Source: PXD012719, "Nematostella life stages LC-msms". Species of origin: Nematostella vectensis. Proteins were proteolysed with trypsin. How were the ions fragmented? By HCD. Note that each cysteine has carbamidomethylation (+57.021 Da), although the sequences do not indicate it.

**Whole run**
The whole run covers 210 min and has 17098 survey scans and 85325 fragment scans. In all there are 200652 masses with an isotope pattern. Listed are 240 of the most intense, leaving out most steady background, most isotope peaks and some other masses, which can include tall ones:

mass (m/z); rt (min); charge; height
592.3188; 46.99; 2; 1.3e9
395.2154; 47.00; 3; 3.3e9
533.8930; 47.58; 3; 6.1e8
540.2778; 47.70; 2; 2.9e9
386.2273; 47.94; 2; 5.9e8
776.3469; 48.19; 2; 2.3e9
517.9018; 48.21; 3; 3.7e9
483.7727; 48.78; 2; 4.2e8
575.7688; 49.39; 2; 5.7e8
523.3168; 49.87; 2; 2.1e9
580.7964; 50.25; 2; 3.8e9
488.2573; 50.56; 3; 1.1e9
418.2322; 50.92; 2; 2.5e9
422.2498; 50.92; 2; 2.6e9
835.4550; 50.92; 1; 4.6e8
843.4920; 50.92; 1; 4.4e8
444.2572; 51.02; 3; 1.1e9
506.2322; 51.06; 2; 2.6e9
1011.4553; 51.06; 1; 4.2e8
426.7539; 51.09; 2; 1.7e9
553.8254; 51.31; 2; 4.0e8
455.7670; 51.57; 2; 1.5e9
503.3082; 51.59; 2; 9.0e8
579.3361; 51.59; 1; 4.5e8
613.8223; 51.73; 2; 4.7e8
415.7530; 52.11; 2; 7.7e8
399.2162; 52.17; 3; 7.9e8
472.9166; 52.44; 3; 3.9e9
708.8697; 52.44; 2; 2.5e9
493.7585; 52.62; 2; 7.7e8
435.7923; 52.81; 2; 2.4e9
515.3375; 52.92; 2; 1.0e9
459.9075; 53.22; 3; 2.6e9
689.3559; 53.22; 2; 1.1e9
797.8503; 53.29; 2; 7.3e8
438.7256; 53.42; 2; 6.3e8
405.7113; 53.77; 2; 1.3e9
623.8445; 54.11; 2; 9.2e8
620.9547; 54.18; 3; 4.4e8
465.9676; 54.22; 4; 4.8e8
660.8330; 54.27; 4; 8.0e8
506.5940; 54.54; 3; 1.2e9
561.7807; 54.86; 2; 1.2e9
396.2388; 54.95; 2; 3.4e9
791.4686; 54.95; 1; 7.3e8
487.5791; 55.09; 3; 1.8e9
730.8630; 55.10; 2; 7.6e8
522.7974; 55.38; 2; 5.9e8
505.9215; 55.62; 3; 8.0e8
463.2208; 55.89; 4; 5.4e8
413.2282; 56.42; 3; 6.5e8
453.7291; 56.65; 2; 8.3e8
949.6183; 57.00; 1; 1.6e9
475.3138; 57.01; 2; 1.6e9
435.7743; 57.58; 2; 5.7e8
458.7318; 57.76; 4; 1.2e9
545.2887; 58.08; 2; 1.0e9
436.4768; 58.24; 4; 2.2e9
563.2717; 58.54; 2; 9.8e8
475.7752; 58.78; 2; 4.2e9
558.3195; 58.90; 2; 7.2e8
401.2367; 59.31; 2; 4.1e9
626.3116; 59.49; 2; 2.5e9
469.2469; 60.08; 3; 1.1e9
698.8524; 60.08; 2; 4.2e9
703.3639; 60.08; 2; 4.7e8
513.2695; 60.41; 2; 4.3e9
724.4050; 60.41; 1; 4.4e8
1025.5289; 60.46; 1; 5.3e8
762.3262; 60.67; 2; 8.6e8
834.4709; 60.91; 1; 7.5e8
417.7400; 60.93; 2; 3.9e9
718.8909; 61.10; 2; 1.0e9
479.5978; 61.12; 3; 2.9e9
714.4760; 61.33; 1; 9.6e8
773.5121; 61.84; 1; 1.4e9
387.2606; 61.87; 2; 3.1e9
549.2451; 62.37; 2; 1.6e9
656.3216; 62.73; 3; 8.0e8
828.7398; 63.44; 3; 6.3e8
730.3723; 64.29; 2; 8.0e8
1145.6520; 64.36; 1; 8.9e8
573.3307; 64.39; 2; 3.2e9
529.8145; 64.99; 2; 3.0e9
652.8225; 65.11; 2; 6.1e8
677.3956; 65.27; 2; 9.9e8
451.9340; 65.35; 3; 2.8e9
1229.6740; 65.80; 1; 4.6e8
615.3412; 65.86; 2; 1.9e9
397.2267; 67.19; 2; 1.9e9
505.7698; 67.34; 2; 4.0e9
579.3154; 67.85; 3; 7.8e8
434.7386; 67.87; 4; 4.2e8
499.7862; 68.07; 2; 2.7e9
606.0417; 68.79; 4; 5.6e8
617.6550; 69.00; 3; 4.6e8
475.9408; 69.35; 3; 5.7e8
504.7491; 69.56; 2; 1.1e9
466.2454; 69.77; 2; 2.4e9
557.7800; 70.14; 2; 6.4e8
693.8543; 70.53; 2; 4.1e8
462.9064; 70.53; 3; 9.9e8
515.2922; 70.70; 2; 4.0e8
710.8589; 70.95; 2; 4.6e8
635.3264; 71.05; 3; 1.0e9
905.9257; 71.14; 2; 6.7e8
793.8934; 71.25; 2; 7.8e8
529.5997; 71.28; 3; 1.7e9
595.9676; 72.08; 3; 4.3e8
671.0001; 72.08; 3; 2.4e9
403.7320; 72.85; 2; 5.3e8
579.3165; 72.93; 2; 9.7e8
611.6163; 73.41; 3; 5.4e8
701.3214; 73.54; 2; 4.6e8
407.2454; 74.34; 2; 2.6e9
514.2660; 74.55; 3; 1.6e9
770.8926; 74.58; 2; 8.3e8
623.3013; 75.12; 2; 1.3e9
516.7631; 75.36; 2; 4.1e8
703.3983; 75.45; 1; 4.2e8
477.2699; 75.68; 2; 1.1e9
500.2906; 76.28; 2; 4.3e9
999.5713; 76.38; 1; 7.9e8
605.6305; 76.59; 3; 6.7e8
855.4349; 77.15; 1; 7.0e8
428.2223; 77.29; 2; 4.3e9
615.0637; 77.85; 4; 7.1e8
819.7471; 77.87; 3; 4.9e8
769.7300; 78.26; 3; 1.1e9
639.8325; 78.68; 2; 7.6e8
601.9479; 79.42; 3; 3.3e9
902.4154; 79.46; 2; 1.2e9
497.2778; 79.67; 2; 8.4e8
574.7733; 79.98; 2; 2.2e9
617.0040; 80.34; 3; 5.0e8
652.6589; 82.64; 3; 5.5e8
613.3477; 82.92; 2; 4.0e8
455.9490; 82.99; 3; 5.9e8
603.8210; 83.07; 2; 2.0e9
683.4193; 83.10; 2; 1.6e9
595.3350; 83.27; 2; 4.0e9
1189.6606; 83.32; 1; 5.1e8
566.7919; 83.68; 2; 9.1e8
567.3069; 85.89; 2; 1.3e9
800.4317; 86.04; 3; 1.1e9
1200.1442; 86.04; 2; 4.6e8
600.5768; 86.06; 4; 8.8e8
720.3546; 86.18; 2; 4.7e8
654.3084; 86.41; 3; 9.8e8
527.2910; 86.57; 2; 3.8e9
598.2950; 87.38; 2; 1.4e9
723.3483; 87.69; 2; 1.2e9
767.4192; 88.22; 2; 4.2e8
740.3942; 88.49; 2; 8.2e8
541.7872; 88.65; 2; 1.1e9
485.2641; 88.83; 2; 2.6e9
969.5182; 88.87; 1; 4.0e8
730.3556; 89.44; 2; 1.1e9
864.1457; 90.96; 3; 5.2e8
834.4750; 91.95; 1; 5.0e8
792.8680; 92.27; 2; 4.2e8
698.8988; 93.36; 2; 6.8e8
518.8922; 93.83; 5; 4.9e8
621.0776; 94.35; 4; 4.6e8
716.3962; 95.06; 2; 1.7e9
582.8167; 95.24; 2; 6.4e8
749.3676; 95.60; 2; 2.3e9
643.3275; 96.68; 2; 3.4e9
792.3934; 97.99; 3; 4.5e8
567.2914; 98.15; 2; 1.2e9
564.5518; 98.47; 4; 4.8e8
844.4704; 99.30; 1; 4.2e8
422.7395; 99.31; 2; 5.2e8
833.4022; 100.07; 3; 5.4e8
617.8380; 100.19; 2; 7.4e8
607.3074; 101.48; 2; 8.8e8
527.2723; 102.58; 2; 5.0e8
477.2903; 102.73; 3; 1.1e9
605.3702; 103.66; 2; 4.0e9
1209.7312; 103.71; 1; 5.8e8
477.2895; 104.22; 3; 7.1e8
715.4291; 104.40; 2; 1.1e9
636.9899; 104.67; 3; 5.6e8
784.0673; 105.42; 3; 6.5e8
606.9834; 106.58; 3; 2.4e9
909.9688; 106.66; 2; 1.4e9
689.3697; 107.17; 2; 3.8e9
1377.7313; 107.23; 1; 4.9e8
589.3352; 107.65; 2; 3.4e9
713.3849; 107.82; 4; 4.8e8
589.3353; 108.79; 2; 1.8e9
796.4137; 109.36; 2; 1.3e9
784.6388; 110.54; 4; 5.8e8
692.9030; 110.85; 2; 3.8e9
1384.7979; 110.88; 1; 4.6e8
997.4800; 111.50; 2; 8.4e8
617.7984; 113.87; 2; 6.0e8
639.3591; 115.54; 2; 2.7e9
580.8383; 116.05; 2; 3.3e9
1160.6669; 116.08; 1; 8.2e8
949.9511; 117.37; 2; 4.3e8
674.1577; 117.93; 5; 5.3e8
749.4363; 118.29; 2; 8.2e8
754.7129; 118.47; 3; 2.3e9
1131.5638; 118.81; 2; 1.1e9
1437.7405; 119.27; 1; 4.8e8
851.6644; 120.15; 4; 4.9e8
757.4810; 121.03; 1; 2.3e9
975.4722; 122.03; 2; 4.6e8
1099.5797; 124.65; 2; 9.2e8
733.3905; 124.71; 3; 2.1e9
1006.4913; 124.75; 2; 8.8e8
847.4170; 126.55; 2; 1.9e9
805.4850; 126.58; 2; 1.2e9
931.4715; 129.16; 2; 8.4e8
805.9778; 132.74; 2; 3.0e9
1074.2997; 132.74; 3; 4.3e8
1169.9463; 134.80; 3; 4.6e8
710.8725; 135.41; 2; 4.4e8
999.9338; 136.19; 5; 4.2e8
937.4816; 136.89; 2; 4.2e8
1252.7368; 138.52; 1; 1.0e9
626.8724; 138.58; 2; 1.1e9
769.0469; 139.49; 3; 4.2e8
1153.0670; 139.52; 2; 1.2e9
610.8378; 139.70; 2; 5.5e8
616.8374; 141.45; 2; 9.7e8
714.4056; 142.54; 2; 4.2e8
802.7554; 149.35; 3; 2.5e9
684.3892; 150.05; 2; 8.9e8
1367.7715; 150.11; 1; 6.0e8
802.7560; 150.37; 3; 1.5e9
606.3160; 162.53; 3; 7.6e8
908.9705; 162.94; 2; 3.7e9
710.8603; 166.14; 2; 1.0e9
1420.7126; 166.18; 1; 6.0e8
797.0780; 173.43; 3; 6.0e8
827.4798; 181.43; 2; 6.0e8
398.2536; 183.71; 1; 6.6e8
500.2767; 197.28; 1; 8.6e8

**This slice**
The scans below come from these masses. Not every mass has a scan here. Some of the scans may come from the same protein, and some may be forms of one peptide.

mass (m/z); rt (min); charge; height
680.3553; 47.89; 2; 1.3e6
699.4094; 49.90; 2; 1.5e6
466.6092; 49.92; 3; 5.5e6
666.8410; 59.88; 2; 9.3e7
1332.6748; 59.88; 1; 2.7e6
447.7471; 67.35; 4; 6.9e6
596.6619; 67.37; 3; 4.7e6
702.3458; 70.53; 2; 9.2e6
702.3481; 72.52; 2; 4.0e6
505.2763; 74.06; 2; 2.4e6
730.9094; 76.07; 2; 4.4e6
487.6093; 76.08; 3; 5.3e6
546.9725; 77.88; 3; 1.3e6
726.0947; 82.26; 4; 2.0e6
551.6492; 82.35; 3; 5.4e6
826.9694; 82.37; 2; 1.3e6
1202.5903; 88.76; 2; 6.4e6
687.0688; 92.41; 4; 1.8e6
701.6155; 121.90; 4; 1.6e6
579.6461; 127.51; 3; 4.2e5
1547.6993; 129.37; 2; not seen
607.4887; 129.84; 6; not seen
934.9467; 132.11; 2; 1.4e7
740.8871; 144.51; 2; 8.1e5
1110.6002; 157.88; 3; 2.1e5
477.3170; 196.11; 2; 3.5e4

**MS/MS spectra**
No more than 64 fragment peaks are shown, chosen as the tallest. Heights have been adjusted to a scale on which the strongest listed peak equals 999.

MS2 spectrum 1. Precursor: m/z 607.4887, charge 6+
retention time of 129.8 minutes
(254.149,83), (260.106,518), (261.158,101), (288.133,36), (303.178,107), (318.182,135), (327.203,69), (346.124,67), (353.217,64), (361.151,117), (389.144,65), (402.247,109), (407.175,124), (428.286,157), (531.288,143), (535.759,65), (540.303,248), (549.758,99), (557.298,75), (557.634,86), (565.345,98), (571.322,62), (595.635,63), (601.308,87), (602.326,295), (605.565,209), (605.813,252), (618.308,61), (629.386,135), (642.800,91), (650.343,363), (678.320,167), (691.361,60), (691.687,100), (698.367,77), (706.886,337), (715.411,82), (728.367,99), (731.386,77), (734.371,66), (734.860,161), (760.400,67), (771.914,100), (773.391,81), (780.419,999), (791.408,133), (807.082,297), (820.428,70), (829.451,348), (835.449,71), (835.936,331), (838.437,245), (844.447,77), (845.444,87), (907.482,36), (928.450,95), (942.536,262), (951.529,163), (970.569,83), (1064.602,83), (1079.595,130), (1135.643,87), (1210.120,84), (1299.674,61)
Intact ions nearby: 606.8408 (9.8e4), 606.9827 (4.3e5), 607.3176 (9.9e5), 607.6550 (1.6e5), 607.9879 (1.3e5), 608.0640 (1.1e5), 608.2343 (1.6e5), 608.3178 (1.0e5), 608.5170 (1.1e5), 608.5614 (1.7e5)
Best candidate: GLFASLLGNSFIPEEHLAHFHWALLGTDHPLAK picked at isotope +1
Confidence: 0.85
Also possible: none of these, probability 0.15
Identified fragments: y21^3 at 807.082, y8 at 838.437, y9 at 951.529, y4 at 428.286, b3 at 318.182, y5 at 565.345, y11 at 1135.643, y21^2 at 1210.120, y10 at 1064.602, b21^3 at 773.391, y8-18 at 820.428, b6-18 at 571.322, y16^2 at 907.482

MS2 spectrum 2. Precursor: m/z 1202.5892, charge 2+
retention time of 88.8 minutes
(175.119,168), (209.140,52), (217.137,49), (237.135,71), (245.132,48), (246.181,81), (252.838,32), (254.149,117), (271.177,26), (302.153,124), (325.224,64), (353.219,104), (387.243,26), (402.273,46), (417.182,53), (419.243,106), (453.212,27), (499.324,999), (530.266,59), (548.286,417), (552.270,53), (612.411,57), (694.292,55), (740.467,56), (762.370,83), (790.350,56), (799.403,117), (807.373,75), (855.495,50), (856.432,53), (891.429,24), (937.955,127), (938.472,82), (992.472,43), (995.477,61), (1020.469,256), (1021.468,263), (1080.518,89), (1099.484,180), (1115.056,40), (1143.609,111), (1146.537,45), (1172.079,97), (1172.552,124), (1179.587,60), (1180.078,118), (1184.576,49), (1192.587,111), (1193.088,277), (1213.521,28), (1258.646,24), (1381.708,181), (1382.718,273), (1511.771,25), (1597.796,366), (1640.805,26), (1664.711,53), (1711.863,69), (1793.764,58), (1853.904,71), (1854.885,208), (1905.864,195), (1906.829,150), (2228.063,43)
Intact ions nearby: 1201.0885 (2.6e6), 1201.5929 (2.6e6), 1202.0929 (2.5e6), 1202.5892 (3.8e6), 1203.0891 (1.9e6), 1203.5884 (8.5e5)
Best candidate: IMGIDYNPNQDCKDQIPGVVK
Confidence: 0.99
Also possible: nothing close
Identified fragments: y5 at 499.324, y14 at 1597.796, b18-18^2 at 1021.468, b16 at 1905.864, y16^2 at 937.955, b3 at 302.153, int(PGV) at 254.149, y14^2 at 799.403, y10 at 1143.609, int(PGVV) at 353.219, y19^2 at 1080.518, y2 at 246.181, b7 at 807.373, y15 at 1711.863, y17^2 at 995.477, b5 at 530.266, y6 at 612.411, y7 at 740.467, b7-17 at 790.350, int(MGID) at 417.182, y15^2 at 856.432, b14 at 1664.711, y8 at 855.495, a2 at 217.137, b2 at 245.132, y4 at 402.273, b10 at 1146.537, y11 at 1258.646

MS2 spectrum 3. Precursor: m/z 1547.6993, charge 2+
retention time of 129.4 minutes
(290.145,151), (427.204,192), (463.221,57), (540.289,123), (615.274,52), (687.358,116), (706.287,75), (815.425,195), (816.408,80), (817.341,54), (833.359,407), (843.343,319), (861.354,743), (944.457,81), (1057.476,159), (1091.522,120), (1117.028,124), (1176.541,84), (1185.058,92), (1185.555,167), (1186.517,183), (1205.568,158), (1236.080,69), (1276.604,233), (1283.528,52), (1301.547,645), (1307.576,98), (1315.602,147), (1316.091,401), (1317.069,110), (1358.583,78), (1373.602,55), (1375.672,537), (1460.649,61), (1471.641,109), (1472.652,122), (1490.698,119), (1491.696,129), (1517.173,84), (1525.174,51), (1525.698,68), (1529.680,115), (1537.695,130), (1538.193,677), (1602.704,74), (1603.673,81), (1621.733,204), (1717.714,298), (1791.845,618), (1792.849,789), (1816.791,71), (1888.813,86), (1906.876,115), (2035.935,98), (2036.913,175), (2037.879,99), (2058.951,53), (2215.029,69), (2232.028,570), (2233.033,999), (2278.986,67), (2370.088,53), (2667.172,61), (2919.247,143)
Best candidate: FTVDCTHPVEDGIMDVANFEQFLHDR picked at isotope +2
Confidence: 0.99
Also possible: nothing close
Identified fragments: y19 M+1 at 2233.033, y15 M+1 at 1792.849, b7 at 861.354, prec-17^2 at 1538.193, b11 at 1301.547, y15 at 1791.845, y19 at 2232.028, y11 at 1375.672, a7 at 833.359, b7-18 at 843.343, b15 at 1717.714, y10 at 1276.604, y13 at 1621.733, y6 at 815.425, y3 at 427.204, b10 at 1186.517, y20^2 M+1 at 1185.555, b9 at 1057.476, y9 at 1205.568, y2 at 290.145, y22^2 at 1315.602, prec-18^2 at 1537.695, y12 M+1 at 1491.696, y4 at 540.289, b13 M+1 at 1472.652, y8 at 1091.522, y12 at 1490.698, y5 at 687.358, y16 at 1906.876, b13 at 1471.641, y17 at 2035.935, y20^2 at 1185.058, y20-17^2 at 1176.541, y7 at 944.457, b12 at 1358.583, b6-18 at 706.287, b14 at 1602.704, b16 at 1816.791, y19-17 at 2215.029, b4 at 463.221, b11-18 at 1283.528

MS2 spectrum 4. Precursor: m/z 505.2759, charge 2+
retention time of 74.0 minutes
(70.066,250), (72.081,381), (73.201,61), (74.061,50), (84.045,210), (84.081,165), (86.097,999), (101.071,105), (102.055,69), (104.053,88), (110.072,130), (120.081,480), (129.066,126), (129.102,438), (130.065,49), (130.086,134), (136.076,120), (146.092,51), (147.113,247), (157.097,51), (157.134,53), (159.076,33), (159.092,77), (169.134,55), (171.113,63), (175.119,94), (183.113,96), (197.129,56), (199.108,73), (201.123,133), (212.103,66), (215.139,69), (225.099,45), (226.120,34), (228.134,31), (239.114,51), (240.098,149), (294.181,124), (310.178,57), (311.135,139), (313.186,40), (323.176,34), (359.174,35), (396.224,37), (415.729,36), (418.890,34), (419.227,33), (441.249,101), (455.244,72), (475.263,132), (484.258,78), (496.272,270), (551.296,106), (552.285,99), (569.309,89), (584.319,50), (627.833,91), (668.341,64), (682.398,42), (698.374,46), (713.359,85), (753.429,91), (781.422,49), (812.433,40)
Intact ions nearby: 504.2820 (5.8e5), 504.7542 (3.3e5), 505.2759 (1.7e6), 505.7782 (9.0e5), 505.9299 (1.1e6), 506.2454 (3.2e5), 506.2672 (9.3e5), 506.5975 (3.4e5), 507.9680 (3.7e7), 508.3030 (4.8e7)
Best candidate: QQAIQFFK
Confidence: 0.99
Also possible: nothing close
Identified fragments: L/I immonium at 86.097, F immonium at 120.081, y1-18 at 129.102, prec-18^2 at 496.272, y1 at 147.113, Q-17 immonium at 84.045, K-17 immonium at 84.081, b2-17 at 240.098, b3-17 at 311.135, y1-17 at 130.086, y2 at 294.181, b5-18 at 551.296, a1 at 101.071, b4 at 441.249, b5-17 at 552.285, y6 at 753.429, b5 at 569.309, b2-18 at 239.114, b6-18 at 698.374, y5 at 682.398, int(QAI) at 313.186

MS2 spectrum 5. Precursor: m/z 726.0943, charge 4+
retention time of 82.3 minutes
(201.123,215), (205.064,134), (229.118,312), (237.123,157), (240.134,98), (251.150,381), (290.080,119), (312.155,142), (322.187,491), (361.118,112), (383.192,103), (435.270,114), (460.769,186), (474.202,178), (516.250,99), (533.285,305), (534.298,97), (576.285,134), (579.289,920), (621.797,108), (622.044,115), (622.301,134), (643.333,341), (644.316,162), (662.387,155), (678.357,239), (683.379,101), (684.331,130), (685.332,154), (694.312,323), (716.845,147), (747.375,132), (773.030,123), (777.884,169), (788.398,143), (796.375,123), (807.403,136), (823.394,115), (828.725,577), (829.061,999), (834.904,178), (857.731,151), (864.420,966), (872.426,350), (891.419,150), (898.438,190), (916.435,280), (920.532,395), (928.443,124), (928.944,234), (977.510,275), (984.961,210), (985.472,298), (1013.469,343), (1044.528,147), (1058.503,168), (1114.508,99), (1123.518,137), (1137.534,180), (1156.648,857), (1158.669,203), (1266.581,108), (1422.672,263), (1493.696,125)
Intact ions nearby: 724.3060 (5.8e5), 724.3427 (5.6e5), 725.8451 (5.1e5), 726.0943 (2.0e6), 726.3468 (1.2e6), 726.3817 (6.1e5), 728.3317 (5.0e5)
Best candidate: LDTSPAAEFHYNPGDHLSVFPCNRR picked at isotope +1
Confidence: 0.90
Also possible: nothing close
Identified fragments: y21^3 M+1 at 829.061, y21^3 at 828.725, y10^2 at 643.333, b2 at 229.118, y15^2 at 916.435, a2 at 201.123, y16^2 at 984.961, y14^2 at 834.904, y13^2 at 777.884, y17^2 at 1058.503, y22^3 at 857.731, y23^3 at 891.419, b3-18 at 312.155, y20^3 at 796.375, y18-17^2 at 1114.508, int(PAA) at 240.134

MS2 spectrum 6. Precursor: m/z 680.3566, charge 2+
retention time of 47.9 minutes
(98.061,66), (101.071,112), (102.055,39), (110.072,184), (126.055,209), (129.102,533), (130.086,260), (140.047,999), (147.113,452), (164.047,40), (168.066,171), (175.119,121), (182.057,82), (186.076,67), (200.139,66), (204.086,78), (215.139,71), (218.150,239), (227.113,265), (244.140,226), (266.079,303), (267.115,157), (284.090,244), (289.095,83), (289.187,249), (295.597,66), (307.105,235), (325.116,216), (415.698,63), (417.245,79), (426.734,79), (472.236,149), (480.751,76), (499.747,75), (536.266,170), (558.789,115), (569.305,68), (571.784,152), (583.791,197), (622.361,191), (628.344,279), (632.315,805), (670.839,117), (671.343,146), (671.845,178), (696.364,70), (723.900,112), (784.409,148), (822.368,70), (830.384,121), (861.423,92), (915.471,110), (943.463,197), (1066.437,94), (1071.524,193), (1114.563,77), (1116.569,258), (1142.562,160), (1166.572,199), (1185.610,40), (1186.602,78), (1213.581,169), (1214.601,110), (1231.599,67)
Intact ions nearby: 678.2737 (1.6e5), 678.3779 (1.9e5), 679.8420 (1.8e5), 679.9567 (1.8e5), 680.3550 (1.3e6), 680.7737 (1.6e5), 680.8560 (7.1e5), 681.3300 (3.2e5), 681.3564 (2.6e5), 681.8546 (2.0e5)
Best candidate: SRPVETCLQAAK
Confidence: 0.99
Also possible: nothing close
Identified fragments: y1-18 at 129.102, y1 at 147.113, b2-17 at 227.113, y1-17 at 130.086, y10 at 1116.569, y3 at 289.187, y2 at 218.150, b2 at 244.140, b8 at 943.463, b9 at 1071.524, prec-17^2 at 671.845, b9^2 at 536.266, b10 at 1142.562, b10^2 at 571.784, b8^2 at 472.236, b7 at 830.384, y10^2 at 558.789, Q immonium at 101.071, a8 at 915.471, y4 at 417.245, a10 at 1114.563, b5 at 569.305, y2-18 at 200.139, b7^2 at 415.698, E immonium at 102.055

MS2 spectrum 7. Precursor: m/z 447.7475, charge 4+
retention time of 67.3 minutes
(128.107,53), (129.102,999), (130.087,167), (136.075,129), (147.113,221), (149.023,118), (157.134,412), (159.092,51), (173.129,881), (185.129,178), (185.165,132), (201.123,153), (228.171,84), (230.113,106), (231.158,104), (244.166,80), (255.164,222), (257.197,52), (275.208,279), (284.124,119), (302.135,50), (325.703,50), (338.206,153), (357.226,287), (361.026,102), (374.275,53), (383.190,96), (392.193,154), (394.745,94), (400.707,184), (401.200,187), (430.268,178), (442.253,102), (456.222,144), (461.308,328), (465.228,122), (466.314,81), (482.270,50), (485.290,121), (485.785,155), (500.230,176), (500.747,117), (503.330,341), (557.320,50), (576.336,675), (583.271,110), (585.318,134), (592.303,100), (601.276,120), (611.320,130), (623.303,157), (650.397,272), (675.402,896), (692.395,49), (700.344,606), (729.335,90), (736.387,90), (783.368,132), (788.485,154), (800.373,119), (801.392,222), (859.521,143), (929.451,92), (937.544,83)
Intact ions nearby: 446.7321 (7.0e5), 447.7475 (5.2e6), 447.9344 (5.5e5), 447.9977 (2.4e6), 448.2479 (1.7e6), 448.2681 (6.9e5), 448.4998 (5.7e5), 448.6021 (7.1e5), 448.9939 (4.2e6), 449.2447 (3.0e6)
Best candidate: SIRPMDTQAIVDSVKK
Confidence: 0.99
Also possible: nothing close
Identified fragments: y1-18 at 129.102, y6 at 675.402, a2 at 173.129, y5 at 576.336, b6 at 700.344, int(AI-28) at 157.134, y4 at 461.308, b3 at 357.226, y2 at 275.208, b7 at 801.392, y1 at 147.113, b7^2 at 401.200, y8^2 at 430.268, int(AI) at 185.129, int(RPMD) at 500.230, y1-17 at 130.087, y9-17^2 at 485.785, y7 at 788.485, b7-18^2 at 392.193, y6^2 at 338.206, b2 at 201.123, b8-18^2 at 456.222, y8 at 859.521, b5 at 585.318, b8^2 at 465.228, y9-18^2 at 485.290, int(VDS-18) at 284.124, b9^2 at 500.747, int(TQ) at 230.113, y4^2 at 231.158, y7^2 at 394.745, b8 at 929.451, int(VK) at 228.171, y3 at 374.275, y2-18 at 257.197, int(VDS) at 302.135, a5 at 557.320

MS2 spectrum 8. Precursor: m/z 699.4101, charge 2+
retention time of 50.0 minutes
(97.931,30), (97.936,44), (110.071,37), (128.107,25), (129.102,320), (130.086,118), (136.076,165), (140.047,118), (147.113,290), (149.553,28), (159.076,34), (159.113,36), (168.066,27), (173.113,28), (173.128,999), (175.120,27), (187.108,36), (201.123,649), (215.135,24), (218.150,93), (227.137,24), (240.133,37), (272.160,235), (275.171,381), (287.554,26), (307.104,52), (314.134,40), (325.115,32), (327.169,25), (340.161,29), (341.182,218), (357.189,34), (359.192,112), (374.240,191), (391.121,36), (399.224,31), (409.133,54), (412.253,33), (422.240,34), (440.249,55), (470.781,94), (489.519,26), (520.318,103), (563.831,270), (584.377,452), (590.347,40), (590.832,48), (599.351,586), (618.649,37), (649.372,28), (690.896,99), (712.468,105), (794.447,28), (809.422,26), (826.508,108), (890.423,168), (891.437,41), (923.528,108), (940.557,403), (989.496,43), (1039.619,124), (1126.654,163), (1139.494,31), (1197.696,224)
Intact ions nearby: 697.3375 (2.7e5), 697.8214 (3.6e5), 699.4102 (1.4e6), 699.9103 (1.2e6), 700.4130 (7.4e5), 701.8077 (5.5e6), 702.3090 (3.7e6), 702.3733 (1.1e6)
Best candidate: SIASVNNKPIVGAK
Confidence: 0.99
Also possible: nothing close
Identified fragments: a2 at 173.128, b2 at 201.123, y12^2 at 599.351, y6 at 584.377, y9 at 940.557, y3 at 275.171, y1-18 at 129.102, y1 at 147.113, y11^2 at 563.831, b3 at 272.160, y12 at 1197.696, b4-18 at 341.182, y4 at 374.240, y11 at 1126.654, y10 at 1039.619, y1-17 at 130.086, b4 at 359.192, y9-17 at 923.528, y8 at 826.508, y7 at 712.468, y10^2 at 520.318, prec-17^2 at 690.896, y9^2 at 470.781, y2 at 218.150, b5-18 at 440.249, b12^2 at 590.832, y12-18^2 at 590.347, int(SV-28) at 159.113, int(SV) at 187.108, int(NNK) at 357.189, int(AS) at 159.076

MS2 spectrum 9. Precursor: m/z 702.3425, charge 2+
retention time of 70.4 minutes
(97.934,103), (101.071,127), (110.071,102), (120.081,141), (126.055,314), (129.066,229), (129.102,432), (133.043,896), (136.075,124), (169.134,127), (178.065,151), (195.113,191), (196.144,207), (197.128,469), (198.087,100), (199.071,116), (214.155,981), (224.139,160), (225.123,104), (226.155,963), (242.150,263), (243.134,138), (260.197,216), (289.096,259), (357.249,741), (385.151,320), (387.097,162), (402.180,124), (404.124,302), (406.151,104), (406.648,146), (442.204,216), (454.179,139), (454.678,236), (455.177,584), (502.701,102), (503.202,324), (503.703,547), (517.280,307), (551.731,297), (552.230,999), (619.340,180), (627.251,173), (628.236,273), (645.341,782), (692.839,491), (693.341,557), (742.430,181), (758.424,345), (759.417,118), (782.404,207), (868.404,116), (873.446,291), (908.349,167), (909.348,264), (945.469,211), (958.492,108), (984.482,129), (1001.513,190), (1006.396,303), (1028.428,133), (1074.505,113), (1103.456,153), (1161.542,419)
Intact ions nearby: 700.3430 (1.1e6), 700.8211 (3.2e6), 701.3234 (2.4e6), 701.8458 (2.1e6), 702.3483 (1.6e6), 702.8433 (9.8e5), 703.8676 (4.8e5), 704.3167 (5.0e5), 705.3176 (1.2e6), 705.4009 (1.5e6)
Best candidate: EISEYYSGLQSK
Confidence: 0.45
Also possible: ESIEYYSGLQSK, probability 0.30; none of these, probability 0.25
The order of two neighbouring residues is in doubt.
Identified fragments (best match): y1-18 at 129.102, y10 at 1161.542, y8 at 945.469, y7 at 782.404, y6 at 619.340, b2 at 243.134, Q immonium at 101.071, Y immonium at 136.075, y9 at 1074.505, b2-18 at 225.123

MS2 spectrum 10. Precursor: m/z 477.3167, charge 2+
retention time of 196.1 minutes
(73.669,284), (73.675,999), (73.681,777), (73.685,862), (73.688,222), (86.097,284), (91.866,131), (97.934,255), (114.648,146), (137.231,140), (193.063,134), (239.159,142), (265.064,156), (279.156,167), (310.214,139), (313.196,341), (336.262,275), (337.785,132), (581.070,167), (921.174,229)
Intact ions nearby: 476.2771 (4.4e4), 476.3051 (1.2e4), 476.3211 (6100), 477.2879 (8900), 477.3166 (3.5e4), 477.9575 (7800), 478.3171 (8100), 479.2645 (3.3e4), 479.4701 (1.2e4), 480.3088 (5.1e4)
Best candidate: no confident match

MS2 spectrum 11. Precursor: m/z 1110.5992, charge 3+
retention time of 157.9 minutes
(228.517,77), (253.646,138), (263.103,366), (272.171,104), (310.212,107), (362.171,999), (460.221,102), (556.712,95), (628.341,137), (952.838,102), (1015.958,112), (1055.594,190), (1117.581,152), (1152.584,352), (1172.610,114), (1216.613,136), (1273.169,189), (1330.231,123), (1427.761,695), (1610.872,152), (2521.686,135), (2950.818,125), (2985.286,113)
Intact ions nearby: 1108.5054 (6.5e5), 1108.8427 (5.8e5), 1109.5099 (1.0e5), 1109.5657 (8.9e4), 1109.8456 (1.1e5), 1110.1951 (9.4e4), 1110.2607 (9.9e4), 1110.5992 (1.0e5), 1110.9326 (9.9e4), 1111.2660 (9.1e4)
Best candidate: FDVLPLVLQAGGERPEYFEIPEDLILEVK picked at isotope +1
Confidence: 0.90
Also possible: nothing close
Identified fragments: b3 at 362.171, y25^2 at 1427.761, b2 at 263.103, y20^2 at 1152.584, y9 at 1055.594, y22^2 at 1273.169, y21^2 at 1216.613, int(VLP) at 310.212

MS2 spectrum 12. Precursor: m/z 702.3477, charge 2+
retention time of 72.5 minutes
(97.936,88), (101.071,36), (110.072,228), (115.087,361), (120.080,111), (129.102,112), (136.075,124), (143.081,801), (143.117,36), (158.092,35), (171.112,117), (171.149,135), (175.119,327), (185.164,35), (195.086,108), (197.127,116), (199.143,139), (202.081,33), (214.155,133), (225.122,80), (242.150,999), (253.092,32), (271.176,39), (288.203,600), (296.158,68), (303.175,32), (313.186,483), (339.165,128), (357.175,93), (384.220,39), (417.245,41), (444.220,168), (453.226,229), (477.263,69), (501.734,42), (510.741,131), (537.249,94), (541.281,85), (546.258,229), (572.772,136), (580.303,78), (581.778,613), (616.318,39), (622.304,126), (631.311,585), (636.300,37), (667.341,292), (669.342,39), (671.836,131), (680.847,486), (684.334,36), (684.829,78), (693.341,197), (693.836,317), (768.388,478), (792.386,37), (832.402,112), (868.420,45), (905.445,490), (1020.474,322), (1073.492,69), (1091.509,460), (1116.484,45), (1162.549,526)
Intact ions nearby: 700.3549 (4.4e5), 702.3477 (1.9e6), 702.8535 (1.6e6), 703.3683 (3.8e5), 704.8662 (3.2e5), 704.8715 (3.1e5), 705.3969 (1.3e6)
Best candidate: [+43.0058]-VVAADHTSYELR
Confidence: 0.90
Also possible: nothing close
Identified fragments: b2 at 242.150, b1 at 143.081, y10^2 at 581.778, y2 at 288.203, y11^2 at 631.311, y10 at 1162.549, y7 at 905.445, b3 at 313.186, y6 at 768.388, y9 at 1091.509, a1 at 115.087, y1 at 175.119, y8 at 1020.474, prec-17^2 at 693.836, y5 at 667.341, y9^2 at 546.258, y7^2 at 453.226, H immonium at 110.072, prec-18^2 at 693.341, y7-18^2 at 444.220, y10-18^2 at 572.772, a2 at 214.155, y8^2 at 510.741, y11-18^2 at 622.304, Y immonium at 136.075, int(VA) at 171.112, y9-18^2 at 537.249, int(VAAD) at 357.175, y4 at 580.303, y9-18 at 1073.492, b10 at 1116.484, y8-18^2 at 501.734, y3 at 417.245, y2-17 at 271.176, b4 at 384.220, int(VA-28) at 143.117, y1-17 at 158.092, int(DH) at 253.092

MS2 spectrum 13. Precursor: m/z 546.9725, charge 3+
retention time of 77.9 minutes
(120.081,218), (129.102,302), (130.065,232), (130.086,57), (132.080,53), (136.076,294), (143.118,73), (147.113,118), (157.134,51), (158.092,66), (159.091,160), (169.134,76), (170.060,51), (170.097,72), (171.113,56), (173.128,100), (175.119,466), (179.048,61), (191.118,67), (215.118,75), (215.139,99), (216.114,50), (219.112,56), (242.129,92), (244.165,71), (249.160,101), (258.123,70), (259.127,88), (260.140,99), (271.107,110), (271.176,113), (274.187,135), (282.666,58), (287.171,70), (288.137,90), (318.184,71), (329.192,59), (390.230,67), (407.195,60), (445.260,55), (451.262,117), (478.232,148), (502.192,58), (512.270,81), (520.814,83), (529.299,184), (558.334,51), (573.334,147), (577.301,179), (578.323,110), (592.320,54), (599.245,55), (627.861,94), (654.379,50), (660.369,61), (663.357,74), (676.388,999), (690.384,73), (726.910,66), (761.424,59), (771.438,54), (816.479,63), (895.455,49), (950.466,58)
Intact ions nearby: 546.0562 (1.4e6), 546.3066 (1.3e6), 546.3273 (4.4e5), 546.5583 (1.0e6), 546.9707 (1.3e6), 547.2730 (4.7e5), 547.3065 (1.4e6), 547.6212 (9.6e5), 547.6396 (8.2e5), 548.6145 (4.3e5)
Best candidate: WTPVDRLPTPTTVR
Confidence: 0.99
Also possible: nothing close
Identified fragments: y12^2 at 676.388, y1 at 175.119, W immonium at 159.091, y5 at 573.334, y2 at 274.187, y12^3 at 451.262, y10^2 at 578.323, a2 at 260.140, y11^2 at 627.861, b2 at 288.137, y9^2 at 520.814, y5^2 at 287.171, y1-17 at 158.092, y13^2 at 726.910, y7 at 771.438

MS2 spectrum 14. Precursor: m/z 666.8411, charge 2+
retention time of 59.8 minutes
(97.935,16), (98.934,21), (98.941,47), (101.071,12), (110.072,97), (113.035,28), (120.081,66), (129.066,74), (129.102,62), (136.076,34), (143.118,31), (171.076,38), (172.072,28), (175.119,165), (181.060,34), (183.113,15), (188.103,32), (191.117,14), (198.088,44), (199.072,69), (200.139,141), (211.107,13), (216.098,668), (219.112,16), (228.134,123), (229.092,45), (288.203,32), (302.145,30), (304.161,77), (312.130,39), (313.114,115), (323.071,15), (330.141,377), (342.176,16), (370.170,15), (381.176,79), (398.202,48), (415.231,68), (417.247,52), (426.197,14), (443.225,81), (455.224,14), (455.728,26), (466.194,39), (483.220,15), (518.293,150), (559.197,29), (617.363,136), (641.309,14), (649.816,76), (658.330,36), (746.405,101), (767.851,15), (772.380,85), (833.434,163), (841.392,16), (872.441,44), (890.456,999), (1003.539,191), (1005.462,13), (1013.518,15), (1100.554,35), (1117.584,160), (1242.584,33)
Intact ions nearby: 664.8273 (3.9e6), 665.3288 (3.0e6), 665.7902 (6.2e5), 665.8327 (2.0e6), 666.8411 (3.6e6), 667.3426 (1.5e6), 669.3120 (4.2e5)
Best candidate: TNNLGSEVTIER
Confidence: 0.99
Also possible: nothing close
Identified fragments: y8 at 890.456, b2 at 216.098, b3 at 330.141, y9 at 1003.539, y1 at 175.119, y7 at 833.434, y10 at 1117.584, y4 at 518.293, int(NL-28) at 200.139, y5 at 617.363, int(NL) at 228.134, b3-17 at 313.114, y6 at 746.405, b4 at 443.225, y2 at 304.161, b2-17 at 199.072, a4 at 415.231, y3 at 417.247, int(NN) at 229.092, b2-18 at 198.088, y8-18 at 872.441, b3-18 at 312.130, prec-17^2 at 658.330, y10-17 at 1100.554, a2 at 188.103, a3 at 302.145, int(NNL) at 342.176, b5-17 at 483.220, b4-17 at 426.197

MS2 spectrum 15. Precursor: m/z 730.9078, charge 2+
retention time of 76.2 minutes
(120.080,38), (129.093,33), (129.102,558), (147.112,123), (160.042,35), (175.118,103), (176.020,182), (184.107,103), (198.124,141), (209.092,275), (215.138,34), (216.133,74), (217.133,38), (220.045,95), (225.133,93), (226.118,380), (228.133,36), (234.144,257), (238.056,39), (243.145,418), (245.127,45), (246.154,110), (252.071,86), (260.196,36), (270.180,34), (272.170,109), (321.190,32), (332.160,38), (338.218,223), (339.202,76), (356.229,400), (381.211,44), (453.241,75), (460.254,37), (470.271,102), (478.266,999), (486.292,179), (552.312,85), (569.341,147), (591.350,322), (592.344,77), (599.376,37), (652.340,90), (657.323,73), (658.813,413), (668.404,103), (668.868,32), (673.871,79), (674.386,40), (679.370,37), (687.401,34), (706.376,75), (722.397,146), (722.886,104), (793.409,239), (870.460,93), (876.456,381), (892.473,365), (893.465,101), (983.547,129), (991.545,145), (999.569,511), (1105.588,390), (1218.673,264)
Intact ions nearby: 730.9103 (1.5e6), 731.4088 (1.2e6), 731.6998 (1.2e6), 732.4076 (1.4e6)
Best candidate: NKLNVVSDIPFSK
Confidence: 0.99
Also possible: nothing close
Identified fragments: y4 at 478.266, y1-18 at 129.102, b2 at 243.145, b3 at 356.229, y10 at 1105.588, b2-17 at 226.118, y8 at 892.473, y5 at 591.350, y11 at 1218.673, y2 at 234.144, y7 at 793.409, b3-18 at 338.218, b5 at 569.341, prec-17^2 at 722.397, y9 at 991.545, b9 at 983.547, y1 at 147.112, b6 at 668.404, b4 at 470.271, b2-18 at 225.133, b8 at 870.460, b5-17 at 552.312, b3-17 at 339.202, b4-17 at 453.241, y6 at 706.376, y2-18 at 216.133, int(PF) at 245.127, y3 at 381.211, int(PFS) at 332.160, F immonium at 120.080, int(PF-28) at 217.133, y4-18 at 460.254, int(LN) at 228.133

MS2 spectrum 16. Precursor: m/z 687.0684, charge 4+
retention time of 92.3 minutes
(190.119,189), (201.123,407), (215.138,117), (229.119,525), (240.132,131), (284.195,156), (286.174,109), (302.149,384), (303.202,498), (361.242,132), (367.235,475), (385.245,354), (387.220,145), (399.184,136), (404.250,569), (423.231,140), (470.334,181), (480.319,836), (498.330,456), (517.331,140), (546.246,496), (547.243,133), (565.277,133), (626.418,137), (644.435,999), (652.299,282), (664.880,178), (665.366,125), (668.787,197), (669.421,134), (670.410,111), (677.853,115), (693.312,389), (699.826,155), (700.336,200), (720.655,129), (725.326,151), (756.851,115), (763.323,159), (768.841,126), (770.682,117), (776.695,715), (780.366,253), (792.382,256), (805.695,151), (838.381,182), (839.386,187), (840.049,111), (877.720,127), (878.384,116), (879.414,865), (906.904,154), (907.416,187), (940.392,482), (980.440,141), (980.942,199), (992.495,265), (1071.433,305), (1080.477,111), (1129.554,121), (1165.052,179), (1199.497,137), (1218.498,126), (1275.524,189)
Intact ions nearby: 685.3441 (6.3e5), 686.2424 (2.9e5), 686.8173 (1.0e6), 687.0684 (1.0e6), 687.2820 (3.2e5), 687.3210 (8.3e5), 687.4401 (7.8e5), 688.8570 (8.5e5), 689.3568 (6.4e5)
Best candidate: LDTSPAAEFHYNPGDHLSVFPCNR picked at isotope +1
Confidence: 0.99
Also possible: nothing close
Identified fragments: y7 at 879.414, y20^3 at 776.695, b2 at 229.119, y4 at 546.246, a2 at 201.123, y5 at 693.312, y8 at 992.495, y6 at 792.382, y16^2 M+1 at 980.942, y22^3 at 839.386, y14^2 at 838.381, y12^2 at 699.826, y15^2 at 906.904, y21^3 at 805.695, y16^2 at 980.440, b4-18 at 399.184, y9^2 at 565.277, int(PAA) at 240.132, y18^3 at 720.655, y23^3 at 877.720, y9 at 1129.554, y13^2 at 756.851, y18^2 at 1080.477

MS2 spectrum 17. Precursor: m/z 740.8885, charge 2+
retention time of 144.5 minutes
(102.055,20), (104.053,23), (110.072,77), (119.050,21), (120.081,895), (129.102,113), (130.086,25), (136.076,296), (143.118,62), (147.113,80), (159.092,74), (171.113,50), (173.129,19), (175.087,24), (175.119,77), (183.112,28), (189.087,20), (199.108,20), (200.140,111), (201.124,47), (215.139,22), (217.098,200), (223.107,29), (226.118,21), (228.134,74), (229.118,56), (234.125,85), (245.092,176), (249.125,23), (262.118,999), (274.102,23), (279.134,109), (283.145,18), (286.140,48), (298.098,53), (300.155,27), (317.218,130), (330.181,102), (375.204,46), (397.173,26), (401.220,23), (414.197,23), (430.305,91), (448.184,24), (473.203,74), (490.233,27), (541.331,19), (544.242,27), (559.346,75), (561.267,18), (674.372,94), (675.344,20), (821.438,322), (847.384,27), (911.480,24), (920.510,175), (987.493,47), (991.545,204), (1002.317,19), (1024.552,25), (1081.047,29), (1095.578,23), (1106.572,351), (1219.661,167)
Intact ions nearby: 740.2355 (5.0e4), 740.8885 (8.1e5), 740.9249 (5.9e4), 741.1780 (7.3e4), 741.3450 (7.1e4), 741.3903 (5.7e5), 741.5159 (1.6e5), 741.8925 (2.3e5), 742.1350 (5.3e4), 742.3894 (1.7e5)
Best candidate: FNIDAVFDELGLK
Confidence: 0.99
Also possible: nothing close
Identified fragments: b2 at 262.118, F immonium at 120.081, y10 at 1106.572, y7 at 821.438, y9 at 991.545, b2-17 at 245.092, y8 at 920.510, y11 at 1219.661, y3 at 317.218, y1-18 at 129.102, int(NI-28) at 200.140, y6 at 674.372, y4 at 430.305, a2 at 234.125, y1 at 147.113, y5 at 559.346, int(NI) at 228.134, b4-17 at 473.203, int(AV-28) at 143.118, int(ID) at 229.118, int(AV) at 171.113, int(DAV) at 286.140, int(ID-28) at 201.124, b3 at 375.204, b5-17 at 544.242, int(IDA) at 300.155, b4 at 490.233, y1-17 at 130.086, int(NIDA) at 414.197, E immonium at 102.055, y5-18 at 541.331, b5 at 561.267

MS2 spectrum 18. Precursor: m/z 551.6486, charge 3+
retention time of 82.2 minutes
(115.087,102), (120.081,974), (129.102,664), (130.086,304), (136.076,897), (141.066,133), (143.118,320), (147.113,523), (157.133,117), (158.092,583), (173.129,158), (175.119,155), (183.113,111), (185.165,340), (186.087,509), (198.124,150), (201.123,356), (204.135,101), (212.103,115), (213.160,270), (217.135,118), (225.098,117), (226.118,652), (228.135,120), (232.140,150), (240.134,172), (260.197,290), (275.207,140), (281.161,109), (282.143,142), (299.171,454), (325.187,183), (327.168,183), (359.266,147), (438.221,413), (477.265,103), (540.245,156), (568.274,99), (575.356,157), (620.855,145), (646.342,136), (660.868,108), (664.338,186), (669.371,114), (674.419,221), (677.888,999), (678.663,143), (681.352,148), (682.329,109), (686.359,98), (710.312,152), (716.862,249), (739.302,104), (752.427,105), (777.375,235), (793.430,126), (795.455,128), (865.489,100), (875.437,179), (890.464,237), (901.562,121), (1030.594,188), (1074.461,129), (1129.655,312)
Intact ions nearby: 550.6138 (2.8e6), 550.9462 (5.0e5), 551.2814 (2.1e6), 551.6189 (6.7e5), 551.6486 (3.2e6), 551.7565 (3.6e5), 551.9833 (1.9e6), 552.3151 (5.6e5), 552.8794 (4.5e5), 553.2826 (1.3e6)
Best candidate: NALPQVENIVNSVKK
Confidence: 0.99
Also possible: nothing close
Identified fragments: y12^2 at 677.888, y1-18 at 129.102, a2 at 158.092, y1 at 147.113, b2 at 186.087, b3 at 299.171, y10 at 1129.655, y1-17 at 130.086, y6 at 674.419, y9 at 1030.594, int(PQV) at 325.187, y5 at 575.356, int(PQVENI) at 681.352, y11-17^2 at 620.855, b3-17 at 282.143, y2 at 275.207, y12-17^2 at 669.371, b3-18 at 281.161, int(PQVEN) at 568.274

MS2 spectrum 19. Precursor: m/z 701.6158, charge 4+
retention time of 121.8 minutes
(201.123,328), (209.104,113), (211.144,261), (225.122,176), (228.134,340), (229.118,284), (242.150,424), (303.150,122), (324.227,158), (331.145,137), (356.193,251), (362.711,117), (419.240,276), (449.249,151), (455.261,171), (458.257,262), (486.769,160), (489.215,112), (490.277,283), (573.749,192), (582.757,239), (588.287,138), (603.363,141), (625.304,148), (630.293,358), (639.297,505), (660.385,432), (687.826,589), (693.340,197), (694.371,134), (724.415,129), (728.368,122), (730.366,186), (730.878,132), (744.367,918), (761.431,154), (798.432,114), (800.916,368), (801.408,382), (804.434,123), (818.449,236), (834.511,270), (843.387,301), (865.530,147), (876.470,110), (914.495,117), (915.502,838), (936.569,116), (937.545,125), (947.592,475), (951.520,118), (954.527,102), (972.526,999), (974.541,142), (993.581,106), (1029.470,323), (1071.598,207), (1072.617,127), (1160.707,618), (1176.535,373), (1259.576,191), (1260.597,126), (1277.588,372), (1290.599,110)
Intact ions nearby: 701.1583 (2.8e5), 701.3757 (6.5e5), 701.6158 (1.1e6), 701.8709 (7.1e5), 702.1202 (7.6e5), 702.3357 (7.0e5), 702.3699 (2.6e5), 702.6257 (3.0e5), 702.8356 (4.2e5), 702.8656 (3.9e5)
Best candidate: AHSFHLPDDGSLPIIMVGPGTGIAPFR picked at isotope +1
Confidence: 0.99
Also possible: nothing close
Identified fragments: y10 at 972.526, b14^2 at 744.367, y9 at 915.502, b13^2 at 687.826, b12^2 at 639.297, y6 at 660.385, int(GIA) at 242.150, b12 at 1277.588, b15^2 at 800.916, b12-18^2 at 630.293, int(SL) at 201.123, y4 at 490.277, y3 at 419.240, y9^2 at 458.257, int(LP) at 211.144, b11^2 at 582.757, y8 at 818.449, y11 at 1071.598, b6 at 693.340, b11-18^2 at 573.749, b12-18 at 1259.576, y10^2 at 486.769, int(LPI) at 324.227, y7 at 761.431, y9-18^2 at 449.249, y5 at 603.363, b2 at 209.104, y10-18 at 954.527

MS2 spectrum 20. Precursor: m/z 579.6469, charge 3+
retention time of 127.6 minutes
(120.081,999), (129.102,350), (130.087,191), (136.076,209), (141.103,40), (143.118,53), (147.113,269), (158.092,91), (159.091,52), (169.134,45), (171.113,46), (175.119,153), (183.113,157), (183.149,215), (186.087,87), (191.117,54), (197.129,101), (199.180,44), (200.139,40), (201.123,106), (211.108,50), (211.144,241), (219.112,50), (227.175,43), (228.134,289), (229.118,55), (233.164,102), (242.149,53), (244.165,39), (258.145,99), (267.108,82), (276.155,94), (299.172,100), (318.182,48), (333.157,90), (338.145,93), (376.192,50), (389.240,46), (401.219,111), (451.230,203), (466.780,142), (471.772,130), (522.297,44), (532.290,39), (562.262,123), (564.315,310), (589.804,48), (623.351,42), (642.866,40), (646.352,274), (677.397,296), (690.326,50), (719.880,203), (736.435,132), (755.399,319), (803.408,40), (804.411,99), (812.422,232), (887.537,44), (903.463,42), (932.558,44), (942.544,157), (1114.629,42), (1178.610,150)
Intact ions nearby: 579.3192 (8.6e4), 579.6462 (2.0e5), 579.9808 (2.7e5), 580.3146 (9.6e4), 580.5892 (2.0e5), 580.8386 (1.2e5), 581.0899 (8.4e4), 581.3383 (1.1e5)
Best candidate: INAFIDEFREILEK
Confidence: 0.99
Also possible: nothing close
Identified fragments: F immonium at 120.081, y1-18 at 129.102, y12^2 at 755.399, b2 at 228.134, y10^2 at 646.352, y1 at 147.113, y13^2 at 812.422, y11^2 at 719.880, y1-17 at 130.087, y9 at 1178.610, int(EFRE) at 562.262, int(ID-28) at 201.123, b3 at 299.172, y2-18 at 258.145, y2 at 276.155, int(NA-28) at 158.092, int(NAF) at 333.157, int(NA) at 186.087, int(ID) at 229.118, int(AF-28) at 191.117, int(AF) at 219.112, b2-17 at 211.108, y9^2 at 589.804, y3 at 389.240, int(IL-28) at 199.180, int(IL) at 227.175, a2 at 200.139, y8^2 at 532.290

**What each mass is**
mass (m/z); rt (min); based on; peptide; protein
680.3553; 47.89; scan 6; SRPVETCLQAAK; Pyruvate dehydrogenase E1 component subunit beta (A7S6S9)
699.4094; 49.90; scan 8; SIASVNNKPIVGAK; Nitric oxide synthase (A7SA75)
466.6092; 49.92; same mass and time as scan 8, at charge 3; SIASVNNKPIVGAK; Nitric oxide synthase (A7SA75)
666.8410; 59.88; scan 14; TNNLGSEVTIER; Large ribosomal subunit protein eL22 (A7SNH4)
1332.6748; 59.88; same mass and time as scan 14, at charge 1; TNNLGSEVTIER; Large ribosomal subunit protein eL22 (A7SNH4)
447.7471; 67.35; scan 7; SIRPMDTQAIVDSVKK; Pyruvate dehydrogenase E1 component subunit beta (A7S6S9)
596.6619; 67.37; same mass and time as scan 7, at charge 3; SIRPMDTQAIVDSVKK; Pyruvate dehydrogenase E1 component subunit beta (A7S6S9)
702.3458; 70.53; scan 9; EISEYYSGLQSK (only a guess); -
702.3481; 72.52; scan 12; [+43.0058]-VVAADHTSYELR; Large ribosomal subunit protein eL22 (A7SNH4)
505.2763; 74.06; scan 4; QQAIQFFK; Stalled ribosome sensor GCN1-like N-terminal domain-containing protein (A7SAH2)
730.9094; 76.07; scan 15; NKLNVVSDIPFSK; Large ribosomal subunit protein eL22 (A7SNH4)
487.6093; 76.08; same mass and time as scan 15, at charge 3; NKLNVVSDIPFSK; Large ribosomal subunit protein eL22 (A7SNH4)
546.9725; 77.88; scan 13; WTPVDRLPTPTTVR; Nitric oxide synthase (A7SA75)
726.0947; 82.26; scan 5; LDTSPAAEFHYNPGDHLSVFPCNRR picked at isotope +1; Nitric oxide synthase (A7SA75)
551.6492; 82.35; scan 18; NALPQVENIVNSVKK; Pyruvate dehydrogenase E1 component subunit beta (A7S6S9)
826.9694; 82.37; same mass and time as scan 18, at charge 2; NALPQVENIVNSVKK; Pyruvate dehydrogenase E1 component subunit beta (A7S6S9)
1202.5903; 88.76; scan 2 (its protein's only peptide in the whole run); IMGIDYNPNQDCKDQIPGVVK; SEA domain-containing protein (A7RF02) (rests on one peptide)
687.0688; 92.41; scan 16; LDTSPAAEFHYNPGDHLSVFPCNR picked at isotope +1; Nitric oxide synthase (A7SA75)
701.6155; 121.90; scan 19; AHSFHLPDDGSLPIIMVGPGTGIAPFR picked at isotope +1; Nitric oxide synthase (A7SA75)
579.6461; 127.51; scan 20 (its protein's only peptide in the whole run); INAFIDEFREILEK; Nardilysin (A7SXQ6) (rests on one peptide)
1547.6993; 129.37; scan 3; FTVDCTHPVEDGIMDVANFEQFLHDR picked at isotope +2; Large ribosomal subunit protein eL22 (A7SNH4)
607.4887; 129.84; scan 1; GLFASLLGNSFIPEEHLAHFHWALLGTDHPLAK picked at isotope +1; Constitutive coactivator of PPAR-gamma-like protein 1 homolog (A7RT77)
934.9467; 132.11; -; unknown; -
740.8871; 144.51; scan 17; FNIDAVFDELGLK; Constitutive coactivator of PPAR-gamma-like protein 1 homolog (A7RT77)
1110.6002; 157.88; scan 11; FDVLPLVLQAGGERPEYFEIPEDLILEVK picked at isotope +1; Nitric oxide synthase (A7SA75)
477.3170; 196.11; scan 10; unknown; -

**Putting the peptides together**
- Scans 1 and 17: 2 peptides of Constitutive coactivator of PPAR-gamma-like protein 1 homolog (NEMVEDRAFT_v1g240506, A7RT77). These scans cover residues 207-219 and 224-256 of its 1089 residues.
- Scans 3, 12, 14 and 15: 4 peptides of Large ribosomal subunit protein eL22 (NEMVEDRAFT_v1g124889, A7SNH4). These scans cover residues 9-34, 41-52, 55-67 and 89-100 of its 117 residues.
- Scans 5, 8, 11, 13, 16 and 19: 6 peptides of Nitric oxide synthase (NEMVEDRAFT_v1g110599, A7SA75). These scans cover residues 246-274, 670-683, 704-728, 768-781 and 921-947 of its 1118 residues.
- Scans 6, 7 and 18: 3 peptides of Pyruvate dehydrogenase E1 component subunit beta (NEMVEDRAFT_v1g236978, A7S6S9). These scans cover residues 247-258, 274-289 and 345-359 of its 364 residues.